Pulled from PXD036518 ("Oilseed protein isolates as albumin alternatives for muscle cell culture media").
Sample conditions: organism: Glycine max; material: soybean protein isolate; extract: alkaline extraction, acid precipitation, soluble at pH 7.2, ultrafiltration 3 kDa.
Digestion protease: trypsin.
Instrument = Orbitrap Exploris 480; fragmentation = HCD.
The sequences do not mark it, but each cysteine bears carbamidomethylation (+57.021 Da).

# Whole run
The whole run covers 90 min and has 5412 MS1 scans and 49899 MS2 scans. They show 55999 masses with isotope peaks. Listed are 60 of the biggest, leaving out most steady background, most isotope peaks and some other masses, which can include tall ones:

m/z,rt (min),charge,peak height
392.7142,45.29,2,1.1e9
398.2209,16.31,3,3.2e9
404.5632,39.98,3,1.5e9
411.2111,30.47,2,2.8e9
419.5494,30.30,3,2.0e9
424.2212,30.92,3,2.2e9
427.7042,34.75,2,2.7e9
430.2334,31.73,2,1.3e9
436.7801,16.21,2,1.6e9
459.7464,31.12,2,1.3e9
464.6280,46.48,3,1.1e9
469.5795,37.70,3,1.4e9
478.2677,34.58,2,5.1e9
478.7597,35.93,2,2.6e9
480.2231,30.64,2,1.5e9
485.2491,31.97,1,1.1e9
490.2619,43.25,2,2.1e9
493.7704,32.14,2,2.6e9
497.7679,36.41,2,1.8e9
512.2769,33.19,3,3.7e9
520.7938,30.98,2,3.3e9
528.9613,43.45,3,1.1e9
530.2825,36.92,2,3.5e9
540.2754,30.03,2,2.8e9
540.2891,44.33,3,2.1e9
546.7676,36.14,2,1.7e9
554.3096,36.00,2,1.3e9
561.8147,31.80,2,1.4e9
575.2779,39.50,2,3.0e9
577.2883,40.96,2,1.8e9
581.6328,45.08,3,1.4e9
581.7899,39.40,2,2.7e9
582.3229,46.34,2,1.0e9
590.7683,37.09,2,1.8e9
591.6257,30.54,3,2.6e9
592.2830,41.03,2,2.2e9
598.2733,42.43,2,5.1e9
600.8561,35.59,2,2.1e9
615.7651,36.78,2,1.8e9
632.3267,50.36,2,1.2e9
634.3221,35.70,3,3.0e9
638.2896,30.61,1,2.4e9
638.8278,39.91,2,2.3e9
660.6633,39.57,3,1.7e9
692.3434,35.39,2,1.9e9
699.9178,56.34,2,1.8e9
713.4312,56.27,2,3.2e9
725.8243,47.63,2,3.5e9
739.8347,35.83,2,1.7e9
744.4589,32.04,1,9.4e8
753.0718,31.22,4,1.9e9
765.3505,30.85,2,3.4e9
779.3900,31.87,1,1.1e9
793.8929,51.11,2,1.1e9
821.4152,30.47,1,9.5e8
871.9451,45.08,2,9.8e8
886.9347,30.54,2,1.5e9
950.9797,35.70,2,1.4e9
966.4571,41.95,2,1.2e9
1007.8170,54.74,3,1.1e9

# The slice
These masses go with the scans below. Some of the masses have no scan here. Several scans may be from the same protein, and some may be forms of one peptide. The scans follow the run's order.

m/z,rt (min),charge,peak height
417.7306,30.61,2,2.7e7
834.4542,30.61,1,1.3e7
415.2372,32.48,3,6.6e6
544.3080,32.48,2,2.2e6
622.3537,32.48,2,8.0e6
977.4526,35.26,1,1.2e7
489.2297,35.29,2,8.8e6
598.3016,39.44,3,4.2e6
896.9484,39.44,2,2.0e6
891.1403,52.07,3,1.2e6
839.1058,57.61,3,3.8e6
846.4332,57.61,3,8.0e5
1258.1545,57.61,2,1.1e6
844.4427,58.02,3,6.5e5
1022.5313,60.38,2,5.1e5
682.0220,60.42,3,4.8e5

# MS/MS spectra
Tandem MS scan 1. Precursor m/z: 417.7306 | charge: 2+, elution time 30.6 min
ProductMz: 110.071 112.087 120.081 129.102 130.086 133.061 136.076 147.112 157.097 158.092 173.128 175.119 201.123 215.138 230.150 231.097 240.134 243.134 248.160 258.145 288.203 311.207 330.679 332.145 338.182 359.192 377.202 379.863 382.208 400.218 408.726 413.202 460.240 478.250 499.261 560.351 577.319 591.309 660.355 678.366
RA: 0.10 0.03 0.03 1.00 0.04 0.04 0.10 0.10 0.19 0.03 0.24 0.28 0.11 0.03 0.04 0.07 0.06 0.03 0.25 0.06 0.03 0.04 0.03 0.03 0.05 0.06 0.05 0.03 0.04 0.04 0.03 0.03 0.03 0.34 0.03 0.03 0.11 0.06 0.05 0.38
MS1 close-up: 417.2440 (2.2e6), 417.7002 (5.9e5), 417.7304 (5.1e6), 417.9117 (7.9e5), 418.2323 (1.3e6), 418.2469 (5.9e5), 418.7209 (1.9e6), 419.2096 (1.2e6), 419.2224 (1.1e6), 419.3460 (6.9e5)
Annotated peaks: 147.112 -> y(1); 248.160 -> y(2); 377.202 -> y(3); 478.250 -> y(4); 577.319 -> y(5); 678.366 -> y(6); 157.097 -> b(2); 258.145 -> b(3); 130.086 -> y(1)-NH3; 359.192 -> y(3)-H2O; 460.240 -> y(4)-H2O; 660.355 -> y(6)-H2O; 330.679 -> y(6)-H2O^2; 240.134 -> b(3)-H2O; 129.102 -> a(2); 230.150 -> a(3); 408.726 -> prec-H2O^2; 173.128 -> internal-VT-CO; 201.123 -> internal-VT; 231.097 -> internal-TE; 332.145 -> internal-TET
Best hit: GVTVTETK - 99%
From: Seed maturation protein PM25 (PM25, I1NGG4)

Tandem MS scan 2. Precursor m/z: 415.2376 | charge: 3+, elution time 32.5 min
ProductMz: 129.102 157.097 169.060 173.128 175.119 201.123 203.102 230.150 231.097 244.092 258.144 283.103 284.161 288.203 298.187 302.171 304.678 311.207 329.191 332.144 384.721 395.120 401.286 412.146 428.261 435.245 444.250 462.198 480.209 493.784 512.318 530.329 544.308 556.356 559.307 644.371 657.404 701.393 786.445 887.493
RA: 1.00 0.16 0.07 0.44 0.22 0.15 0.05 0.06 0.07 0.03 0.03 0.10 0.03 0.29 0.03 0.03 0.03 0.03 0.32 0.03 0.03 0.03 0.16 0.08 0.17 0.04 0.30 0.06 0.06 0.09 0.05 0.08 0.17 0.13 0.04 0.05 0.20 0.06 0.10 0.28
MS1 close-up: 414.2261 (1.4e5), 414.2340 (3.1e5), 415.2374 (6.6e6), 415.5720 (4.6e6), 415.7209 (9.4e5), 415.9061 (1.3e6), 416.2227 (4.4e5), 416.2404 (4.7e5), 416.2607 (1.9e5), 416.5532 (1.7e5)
Against scan 1, the neutral mass is about 409.24 Da heavier. Recurring here: that scan's b(2) and b(3). Shifted by that mass: that scan's y(1) to 556.356 (y(5) here), y(2) to 657.404 (y(6) here), y(3) to 786.445 (y(7) here), y(4) to 887.493 (y(8) here).
Annotated peaks: 175.119 -> y(1); 329.191 -> y(3); 428.261 -> y(4); 556.356 -> y(5); 657.404 -> y(6); 786.445 -> y(7); 887.493 -> y(8); 444.250 -> y(8)^2; 493.784 -> y(9)^2; 544.308 -> y(10)^2; 157.097 -> b(2); 258.144 -> b(3); 384.721 -> y(7)-H2O^2; 435.245 -> y(8)-H2O^2; 129.102 -> a(2); 230.150 -> a(3); 173.128 -> internal-VT-CO; 201.123 -> internal-VT; 203.102 -> internal-TE-CO; 231.097 -> internal-TE; 284.161 -> internal-TVT-H2O; 302.171 -> internal-TVT; 332.144 -> internal-TET
Best hit: GVTVTETKVPGR - 99%
From: Seed maturation protein PM25 (PM25, I1NGG4)

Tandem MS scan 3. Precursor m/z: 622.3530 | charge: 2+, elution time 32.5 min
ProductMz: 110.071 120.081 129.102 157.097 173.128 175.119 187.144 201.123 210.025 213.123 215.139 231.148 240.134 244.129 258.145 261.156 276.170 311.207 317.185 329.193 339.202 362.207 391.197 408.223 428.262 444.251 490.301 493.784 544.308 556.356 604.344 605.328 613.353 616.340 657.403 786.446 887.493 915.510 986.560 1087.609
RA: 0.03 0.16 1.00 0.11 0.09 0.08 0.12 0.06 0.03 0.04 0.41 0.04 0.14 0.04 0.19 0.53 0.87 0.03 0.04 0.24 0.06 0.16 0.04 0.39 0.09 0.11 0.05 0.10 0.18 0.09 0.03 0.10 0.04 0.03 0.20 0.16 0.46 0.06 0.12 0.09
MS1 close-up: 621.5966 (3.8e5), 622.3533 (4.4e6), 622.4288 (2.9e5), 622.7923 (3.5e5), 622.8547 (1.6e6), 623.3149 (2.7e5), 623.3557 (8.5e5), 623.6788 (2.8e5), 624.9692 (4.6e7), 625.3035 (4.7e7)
The same neutral mass as scan 2, at another charge and at about the same time. Recurring here: scan 2's y(4), y(5), y(6), y(7), y(8), y(8)^2, y(9)^2 and y(10)^2.
Annotated peaks: 175.119 -> y(1); 329.193 -> y(3); 428.262 -> y(4); 556.356 -> y(5); 657.403 -> y(6); 786.446 -> y(7); 887.493 -> y(8); 444.251 -> y(8)^2; 986.560 -> y(9); 493.784 -> y(9)^2; 1087.609 -> y(10); 544.308 -> y(10)^2; 157.097 -> b(2); 258.145 -> b(3); 915.510 -> b(9); 240.134 -> b(3)-H2O; 339.202 -> b(4)-H2O; 129.102 -> a(2); 613.353 -> prec-H2O^2; 173.128 -> internal-VT-CO; 201.123 -> internal-VT
Best hit: GVTVTETKVPGR - 99%
From: Seed maturation protein PM25 (PM25, I1NGG4)

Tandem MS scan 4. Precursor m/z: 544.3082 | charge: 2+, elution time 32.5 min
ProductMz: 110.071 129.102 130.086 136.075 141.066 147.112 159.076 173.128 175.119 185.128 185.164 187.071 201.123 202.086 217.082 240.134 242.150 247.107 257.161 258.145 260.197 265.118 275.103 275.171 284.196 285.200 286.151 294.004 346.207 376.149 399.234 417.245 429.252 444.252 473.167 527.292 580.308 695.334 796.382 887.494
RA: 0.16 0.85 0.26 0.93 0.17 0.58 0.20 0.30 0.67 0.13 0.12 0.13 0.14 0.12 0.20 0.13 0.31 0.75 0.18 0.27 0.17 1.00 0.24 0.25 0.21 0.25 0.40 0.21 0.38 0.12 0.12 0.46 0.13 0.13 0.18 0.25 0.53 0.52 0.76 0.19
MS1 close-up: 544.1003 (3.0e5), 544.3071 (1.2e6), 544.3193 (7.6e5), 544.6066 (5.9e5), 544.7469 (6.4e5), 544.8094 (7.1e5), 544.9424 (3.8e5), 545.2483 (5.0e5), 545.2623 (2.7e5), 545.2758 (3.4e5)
Annotated peaks: 147.112 -> y(1); 275.171 -> y(3); 159.076 -> b(2); 258.145 -> b(3); 129.102 -> y(1)-H2O; 130.086 -> y(1)-NH3; 201.123 -> y(2)-NH3; 257.161 -> y(3)-H2O; 141.066 -> b(2)-H2O; 240.134 -> b(3)-H2O
Best hit: TGVSAGLNIGAK - 35% or something unlisted - 65%

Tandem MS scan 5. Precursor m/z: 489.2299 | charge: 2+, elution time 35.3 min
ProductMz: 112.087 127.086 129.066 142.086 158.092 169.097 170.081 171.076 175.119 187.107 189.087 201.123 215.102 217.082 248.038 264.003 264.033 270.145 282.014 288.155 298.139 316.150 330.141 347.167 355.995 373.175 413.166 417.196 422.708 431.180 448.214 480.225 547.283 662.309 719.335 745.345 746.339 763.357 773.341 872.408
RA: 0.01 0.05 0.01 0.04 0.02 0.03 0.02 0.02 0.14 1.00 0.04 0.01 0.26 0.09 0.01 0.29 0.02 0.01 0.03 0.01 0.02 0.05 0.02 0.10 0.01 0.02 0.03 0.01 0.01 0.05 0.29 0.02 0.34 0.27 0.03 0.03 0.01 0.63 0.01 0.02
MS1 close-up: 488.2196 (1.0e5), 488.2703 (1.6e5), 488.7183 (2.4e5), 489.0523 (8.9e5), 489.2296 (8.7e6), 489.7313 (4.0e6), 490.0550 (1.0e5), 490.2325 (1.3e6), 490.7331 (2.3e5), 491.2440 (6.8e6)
Annotated peaks: 175.119 -> y(1); 347.167 -> y(3); 448.214 -> y(4); 547.283 -> y(5); 662.309 -> y(6); 763.357 -> y(7); 215.102 -> b(2); 316.150 -> b(3); 431.180 -> b(4); 158.092 -> y(1)-NH3; 330.141 -> y(3)-NH3; 745.345 -> y(7)-H2O; 373.175 -> y(7)-H2O^2; 422.708 -> y(8)-H2O^2; 298.139 -> b(3)-H2O; 413.166 -> b(4)-H2O; 187.107 -> a(2); 288.155 -> a(3); 480.225 -> prec-H2O^2; 189.087 -> internal-TD-CO; 201.123 -> internal-VT; 217.082 -> internal-TD; 417.196 -> internal-TDVT; 112.087 -> imm. R-NH3
Best hit: DVTDVTGDR - 99%
From: Seed maturation protein PM25 (PM25, I1NGG4)

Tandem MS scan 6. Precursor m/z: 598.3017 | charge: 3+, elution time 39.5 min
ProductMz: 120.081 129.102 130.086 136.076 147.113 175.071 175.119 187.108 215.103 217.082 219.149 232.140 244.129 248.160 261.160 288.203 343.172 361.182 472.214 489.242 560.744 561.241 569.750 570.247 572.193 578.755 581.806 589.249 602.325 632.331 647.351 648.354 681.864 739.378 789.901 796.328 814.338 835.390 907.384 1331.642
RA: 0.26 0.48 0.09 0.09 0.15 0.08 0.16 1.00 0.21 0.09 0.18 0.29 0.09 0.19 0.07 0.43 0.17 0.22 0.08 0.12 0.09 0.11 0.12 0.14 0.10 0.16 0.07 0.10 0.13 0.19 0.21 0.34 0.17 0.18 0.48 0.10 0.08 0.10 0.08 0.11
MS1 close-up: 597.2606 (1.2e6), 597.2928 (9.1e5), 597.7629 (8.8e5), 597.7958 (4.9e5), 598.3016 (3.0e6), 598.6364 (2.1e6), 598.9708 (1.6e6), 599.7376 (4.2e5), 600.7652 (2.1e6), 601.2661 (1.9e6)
Annotated peaks: 147.113 -> y(1); 248.160 -> y(2); 581.806 -> y(11)^2; 632.331 -> y(12)^2; 681.864 -> y(13)^2; 739.378 -> y(14)^2; 789.901 -> y(15)^2; 215.103 -> b(2); 129.102 -> y(1)-H2O; 130.086 -> y(1)-NH3; 187.108 -> a(2)
Best hit: DVTDVTGDRGVTVTETK - 90%
From: Seed maturation protein PM25 (PM25, I1NGG4)

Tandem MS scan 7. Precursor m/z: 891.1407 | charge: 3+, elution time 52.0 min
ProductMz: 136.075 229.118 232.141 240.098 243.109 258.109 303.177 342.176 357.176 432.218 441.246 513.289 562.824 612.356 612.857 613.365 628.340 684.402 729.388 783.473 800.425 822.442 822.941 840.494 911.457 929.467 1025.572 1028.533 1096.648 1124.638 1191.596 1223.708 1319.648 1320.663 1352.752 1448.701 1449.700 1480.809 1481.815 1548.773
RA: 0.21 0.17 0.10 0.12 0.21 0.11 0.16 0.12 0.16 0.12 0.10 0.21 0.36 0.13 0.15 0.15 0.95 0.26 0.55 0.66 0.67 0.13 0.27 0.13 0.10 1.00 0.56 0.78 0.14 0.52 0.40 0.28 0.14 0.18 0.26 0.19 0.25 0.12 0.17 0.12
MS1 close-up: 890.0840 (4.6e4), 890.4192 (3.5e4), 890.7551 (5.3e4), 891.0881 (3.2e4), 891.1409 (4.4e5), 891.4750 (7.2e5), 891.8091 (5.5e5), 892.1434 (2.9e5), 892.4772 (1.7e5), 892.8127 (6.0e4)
Annotated peaks: 232.141 -> y(2); 303.177 -> y(3); 432.218 -> y(4); 628.340 -> y(6); 729.388 -> y(7); 800.425 -> y(8); 929.467 -> y(9); 1028.533 -> y(10); 1191.596 -> y(11); 1319.648 -> y(12); 1448.701 -> y(13); 613.365 -> b(5); 684.402 -> b(6); 783.473 -> b(7); 840.494 -> b(8); 1025.572 -> b(10); 513.289 -> b(10)^2; 1124.638 -> b(11); 562.824 -> b(11)^2; 1223.708 -> b(12); 612.356 -> b(12)^2; 1352.752 -> b(13); 1480.809 -> b(14); 822.442 -> b(15)^2; 911.457 -> y(9)-H2O; 1096.648 -> a(11); 229.118 -> internal-VE; 240.098 -> internal-EQ-H2O; 243.109 -> internal-GGQ; 258.109 -> internal-EQ; 342.176 -> internal-VGGQ; 357.176 -> internal-VEQ; 136.075 -> imm. Y; 612.857 -> b(12)^2 iso1; 1320.663 -> y(12) iso1; 1449.700 -> y(13) iso1; 1481.815 -> b(14) iso1
Best hit: RIITEAVGGQVVEQYVEATPVEAGR - 99%
From: Seed maturation protein PM25 (PM25, I1NGG4)

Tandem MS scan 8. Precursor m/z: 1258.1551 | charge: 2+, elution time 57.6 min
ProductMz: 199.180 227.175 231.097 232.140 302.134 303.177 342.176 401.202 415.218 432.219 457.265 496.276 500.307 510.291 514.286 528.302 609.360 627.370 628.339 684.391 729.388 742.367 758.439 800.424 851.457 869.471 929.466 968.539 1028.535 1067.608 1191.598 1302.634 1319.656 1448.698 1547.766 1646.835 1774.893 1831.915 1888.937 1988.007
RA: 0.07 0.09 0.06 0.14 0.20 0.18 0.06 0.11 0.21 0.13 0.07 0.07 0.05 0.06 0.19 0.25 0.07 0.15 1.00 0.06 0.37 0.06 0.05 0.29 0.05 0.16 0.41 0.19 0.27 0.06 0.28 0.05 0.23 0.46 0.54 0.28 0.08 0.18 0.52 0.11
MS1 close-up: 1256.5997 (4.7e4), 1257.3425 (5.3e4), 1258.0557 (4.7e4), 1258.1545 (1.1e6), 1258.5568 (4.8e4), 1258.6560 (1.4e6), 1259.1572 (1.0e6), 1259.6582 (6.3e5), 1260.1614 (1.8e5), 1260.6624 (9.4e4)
Against scan 7, the neutral mass is about 156.10 Da lighter. Shared peaks include that scan's y(6), y(7), y(8), y(9), y(10), y(11), y(12) and y(13). Shifted by that mass: that scan's b(5) to 457.265 (b(4) here), b(6) to 528.302 (b(5) here), b(7) to 627.370 (b(6) here), b(8) to 684.391 (b(7) here), b(10) to 869.471 (b(9) here).
Annotated peaks: 232.140 -> y(2); 303.177 -> y(3); 432.219 -> y(4); 628.339 -> y(6); 729.388 -> y(7); 800.424 -> y(8); 929.466 -> y(9); 1028.535 -> y(10); 1191.598 -> y(11); 1319.656 -> y(12); 1448.698 -> y(13); 1547.766 -> y(14); 1646.835 -> y(15); 1774.893 -> y(16); 1831.915 -> y(17); 1888.937 -> y(18); 1988.007 -> y(19); 227.175 -> b(2); 457.265 -> b(4); 528.302 -> b(5); 627.370 -> b(6); 684.391 -> b(7); 869.471 -> b(9); 968.539 -> b(10); 1067.608 -> b(11); 1302.634 -> y(12)-NH3; 510.291 -> b(5)-H2O; 609.360 -> b(6)-H2O; 851.457 -> b(9)-H2O; 199.180 -> a(2); 500.307 -> a(5); 231.097 -> internal-TE; 302.134 -> internal-TEA; 342.176 -> internal-VGGQ; 401.202 -> internal-TEAV; 415.218 -> internal-ITEA
Best hit: IITEAVGGQVVEQYVEATPVEAGR - 99%
From: Seed maturation protein PM25 (PM25, I1NGG4)

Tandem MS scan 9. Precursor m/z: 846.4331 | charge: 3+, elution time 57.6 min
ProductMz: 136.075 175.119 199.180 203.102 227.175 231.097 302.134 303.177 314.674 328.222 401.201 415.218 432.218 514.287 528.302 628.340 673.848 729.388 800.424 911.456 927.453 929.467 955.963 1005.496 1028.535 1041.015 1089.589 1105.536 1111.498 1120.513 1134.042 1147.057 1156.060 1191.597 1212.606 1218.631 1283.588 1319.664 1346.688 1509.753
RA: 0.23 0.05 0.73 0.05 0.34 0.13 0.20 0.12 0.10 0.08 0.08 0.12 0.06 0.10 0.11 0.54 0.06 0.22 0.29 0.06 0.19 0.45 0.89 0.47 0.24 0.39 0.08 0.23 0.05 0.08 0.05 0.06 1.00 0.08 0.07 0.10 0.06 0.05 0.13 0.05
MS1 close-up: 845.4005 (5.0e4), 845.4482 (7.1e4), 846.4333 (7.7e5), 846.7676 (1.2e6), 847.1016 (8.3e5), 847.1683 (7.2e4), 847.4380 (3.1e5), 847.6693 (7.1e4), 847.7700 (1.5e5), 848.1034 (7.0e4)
Against scan 8, the neutral mass is about 21.98 Da heavier. Recurring here: scan 8's y(4), y(6), y(7), y(8), y(9), y(10), y(11) and y(12).
Annotated peaks: 175.119 -> y(1); 303.177 -> y(3); 432.218 -> y(4); 628.340 -> y(6); 314.674 -> y(6)^2; 729.388 -> y(7); 800.424 -> y(8); 929.467 -> y(9); 1028.535 -> y(10); 1191.597 -> y(11); 1319.664 -> y(12); 927.453 -> y(17)^2; 955.963 -> y(18)^2; 1005.496 -> y(19)^2; 1041.015 -> y(20)^2; 1105.536 -> y(21)^2; 1156.060 -> y(22)^2; 1212.606 -> y(23)^2; 227.175 -> b(2); 328.222 -> b(3); 528.302 -> b(5); 1218.631 -> b(12); 1346.688 -> b(13); 1509.753 -> b(14); 911.456 -> y(9)-H2O; 1147.057 -> y(22)-H2O^2; 199.180 -> a(2); 203.102 -> internal-TE-CO; 231.097 -> internal-TE; 302.134 -> internal-TEA; 401.201 -> internal-TEAV; 415.218 -> internal-ITEA; 136.075 -> imm. Y
Best hit: IITEAVGGQVVEQYVEATPVEAGR plus a sodium ion in place of a proton (+21.982 Da), site not determined - 90%
From: Seed maturation protein PM25 (PM25, I1NGG4)

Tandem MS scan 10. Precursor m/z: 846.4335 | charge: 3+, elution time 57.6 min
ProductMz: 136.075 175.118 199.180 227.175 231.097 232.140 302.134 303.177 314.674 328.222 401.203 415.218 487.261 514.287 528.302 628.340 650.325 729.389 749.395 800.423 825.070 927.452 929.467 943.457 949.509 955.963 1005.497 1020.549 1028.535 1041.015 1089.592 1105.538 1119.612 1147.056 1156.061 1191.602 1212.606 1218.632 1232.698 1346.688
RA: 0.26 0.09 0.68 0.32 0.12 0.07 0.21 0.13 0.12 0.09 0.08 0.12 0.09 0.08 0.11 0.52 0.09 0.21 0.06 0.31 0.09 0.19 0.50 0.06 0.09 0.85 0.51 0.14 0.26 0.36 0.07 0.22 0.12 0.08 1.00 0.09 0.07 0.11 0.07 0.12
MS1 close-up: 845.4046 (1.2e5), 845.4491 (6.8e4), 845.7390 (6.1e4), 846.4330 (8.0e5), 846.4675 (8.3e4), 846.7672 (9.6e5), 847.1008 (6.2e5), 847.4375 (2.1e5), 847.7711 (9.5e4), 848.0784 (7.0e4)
The same precursor as scan 9 and at about the same time. Shared peaks include that scan's y(11), y(17)^2, y(18)^2, y(19)^2, y(20)^2, y(21)^2, y(22)^2 and y(23)^2.
Annotated peaks: 175.118 -> y(1); 232.140 -> y(2); 303.177 -> y(3); 628.340 -> y(6); 314.674 -> y(6)^2; 729.389 -> y(7); 800.423 -> y(8); 929.467 -> y(9); 1028.535 -> y(10); 1191.602 -> y(11); 927.452 -> y(17)^2; 955.963 -> y(18)^2; 1005.497 -> y(19)^2; 1041.015 -> y(20)^2; 1105.538 -> y(21)^2; 1156.061 -> y(22)^2; 1212.606 -> y(23)^2; 227.175 -> b(2); 328.222 -> b(3); 528.302 -> b(5); 1218.632 -> b(12); 1346.688 -> b(13); 1147.056 -> y(22)-H2O^2; 199.180 -> a(2); 231.097 -> internal-TE; 302.134 -> internal-TEA; 401.203 -> internal-TEAV; 415.218 -> internal-ITEA; 136.075 -> imm. Y
Best hit: IITEAVGGQVVEQYVEATPVEAGR + a sodium ion in place of a proton (+21.982 Da) (site open) - 90%
From: Seed maturation protein PM25 (PM25, I1NGG4)

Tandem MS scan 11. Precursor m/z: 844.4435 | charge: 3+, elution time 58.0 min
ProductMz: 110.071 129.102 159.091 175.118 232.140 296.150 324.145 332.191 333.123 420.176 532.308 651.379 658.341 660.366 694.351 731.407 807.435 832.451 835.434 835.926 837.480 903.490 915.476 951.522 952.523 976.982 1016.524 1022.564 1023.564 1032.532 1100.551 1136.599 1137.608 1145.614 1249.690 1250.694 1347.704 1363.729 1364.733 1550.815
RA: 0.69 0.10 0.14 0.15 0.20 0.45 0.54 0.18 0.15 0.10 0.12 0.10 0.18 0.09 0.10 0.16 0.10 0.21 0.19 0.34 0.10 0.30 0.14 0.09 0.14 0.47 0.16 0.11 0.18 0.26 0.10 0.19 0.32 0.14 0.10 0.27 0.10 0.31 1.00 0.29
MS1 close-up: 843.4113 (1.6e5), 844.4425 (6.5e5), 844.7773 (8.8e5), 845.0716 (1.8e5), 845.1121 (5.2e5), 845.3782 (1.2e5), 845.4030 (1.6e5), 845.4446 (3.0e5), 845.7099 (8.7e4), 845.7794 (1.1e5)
Annotated peaks: 332.191 -> y(3); 532.308 -> y(5); 660.366 -> y(6); 731.407 -> y(7); 832.451 -> y(8); 903.490 -> y(9); 1032.532 -> y(10); 1145.614 -> y(11); 915.476 -> b(9); 1016.524 -> b(10); 658.341 -> b(13)^2; 129.102 -> y(1)-H2O
Best hit: SSAIKEN(+0.98)AITIGEALEATAQTVGQK - 80% or something unlisted - 20%
From: Seed maturation protein PM25 (PM25, I1NGG4), if the peptide is right

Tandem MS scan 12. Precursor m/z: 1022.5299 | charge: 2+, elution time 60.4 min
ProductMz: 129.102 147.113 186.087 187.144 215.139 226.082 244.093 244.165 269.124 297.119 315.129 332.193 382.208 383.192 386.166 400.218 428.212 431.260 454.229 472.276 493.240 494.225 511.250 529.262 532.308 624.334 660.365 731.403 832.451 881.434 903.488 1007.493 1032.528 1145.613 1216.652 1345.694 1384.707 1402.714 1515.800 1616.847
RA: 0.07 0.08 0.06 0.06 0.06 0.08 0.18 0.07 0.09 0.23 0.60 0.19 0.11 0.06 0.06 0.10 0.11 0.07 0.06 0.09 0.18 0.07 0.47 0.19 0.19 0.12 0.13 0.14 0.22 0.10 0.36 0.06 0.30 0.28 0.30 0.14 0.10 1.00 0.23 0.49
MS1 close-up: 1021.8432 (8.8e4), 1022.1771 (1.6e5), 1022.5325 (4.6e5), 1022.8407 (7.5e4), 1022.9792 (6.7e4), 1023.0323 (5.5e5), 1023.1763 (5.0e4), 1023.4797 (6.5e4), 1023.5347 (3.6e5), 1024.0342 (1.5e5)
Annotated peaks: 147.113 -> y(1); 332.193 -> y(3); 431.260 -> y(4); 532.308 -> y(5); 660.365 -> y(6); 731.403 -> y(7); 832.451 -> y(8); 903.488 -> y(9); 1032.528 -> y(10); 1145.613 -> y(11); 1216.652 -> y(12); 1345.694 -> y(13); 1402.714 -> y(14); 1515.800 -> y(15); 1616.847 -> y(16); 244.093 -> b(2); 315.129 -> b(3); 428.212 -> b(4); 529.262 -> b(5); 129.102 -> y(1)-H2O; 226.082 -> b(2)-H2O; 297.119 -> b(3)-H2O; 511.250 -> b(5)-H2O; 624.334 -> b(6)-H2O; 881.434 -> b(9)-H2O; 400.218 -> a(4); 186.087 -> internal-NA; 187.144 -> internal-IT-CO; 215.139 -> internal-IT
Best hit: ENAITIGEALEATAQTVGQK - 99%
From: Seed maturation protein PM25 (PM25, I1NGG4)

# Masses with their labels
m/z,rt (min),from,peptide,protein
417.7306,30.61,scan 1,GVTVTETK,PM25
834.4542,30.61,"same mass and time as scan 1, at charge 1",GVTVTETK,PM25
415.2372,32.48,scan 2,GVTVTETKVPGR,PM25
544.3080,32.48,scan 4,TGVSAGLNIGAK (only a guess),-
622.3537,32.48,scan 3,GVTVTETKVPGR,PM25
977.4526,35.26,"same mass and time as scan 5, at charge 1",DVTDVTGDR,PM25
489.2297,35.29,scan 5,DVTDVTGDR,PM25
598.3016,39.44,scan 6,DVTDVTGDRGVTVTETK,PM25
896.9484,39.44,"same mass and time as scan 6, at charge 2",DVTDVTGDRGVTVTETK,PM25
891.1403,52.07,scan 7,RIITEAVGGQVVEQYVEATPVEAGR,PM25
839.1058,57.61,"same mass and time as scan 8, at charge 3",IITEAVGGQVVEQYVEATPVEAGR,PM25
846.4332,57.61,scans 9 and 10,IITEAVGGQVVEQYVEATPVEAGR with a sodium ion in place of a proton (+21.982 Da); the site is not settled,PM25
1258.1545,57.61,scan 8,IITEAVGGQVVEQYVEATPVEAGR,PM25
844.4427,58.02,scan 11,SSAIKEN(+0.98)AITIGEALEATAQTVGQK (uncertain),"PM25, if the peptide is right"
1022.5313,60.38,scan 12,ENAITIGEALEATAQTVGQK,PM25
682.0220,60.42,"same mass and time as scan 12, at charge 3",ENAITIGEALEATAQTVGQK,PM25

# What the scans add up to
- Scans 1, 2, 3, 5, 6, 7, 8, 9, 10 and 12: 7 peptides of Seed maturation protein PM25 (PM25, I1NGG4). These scans cover residues 77-122 and 128-147 of its 256 residues. Scan 11 may belong here too.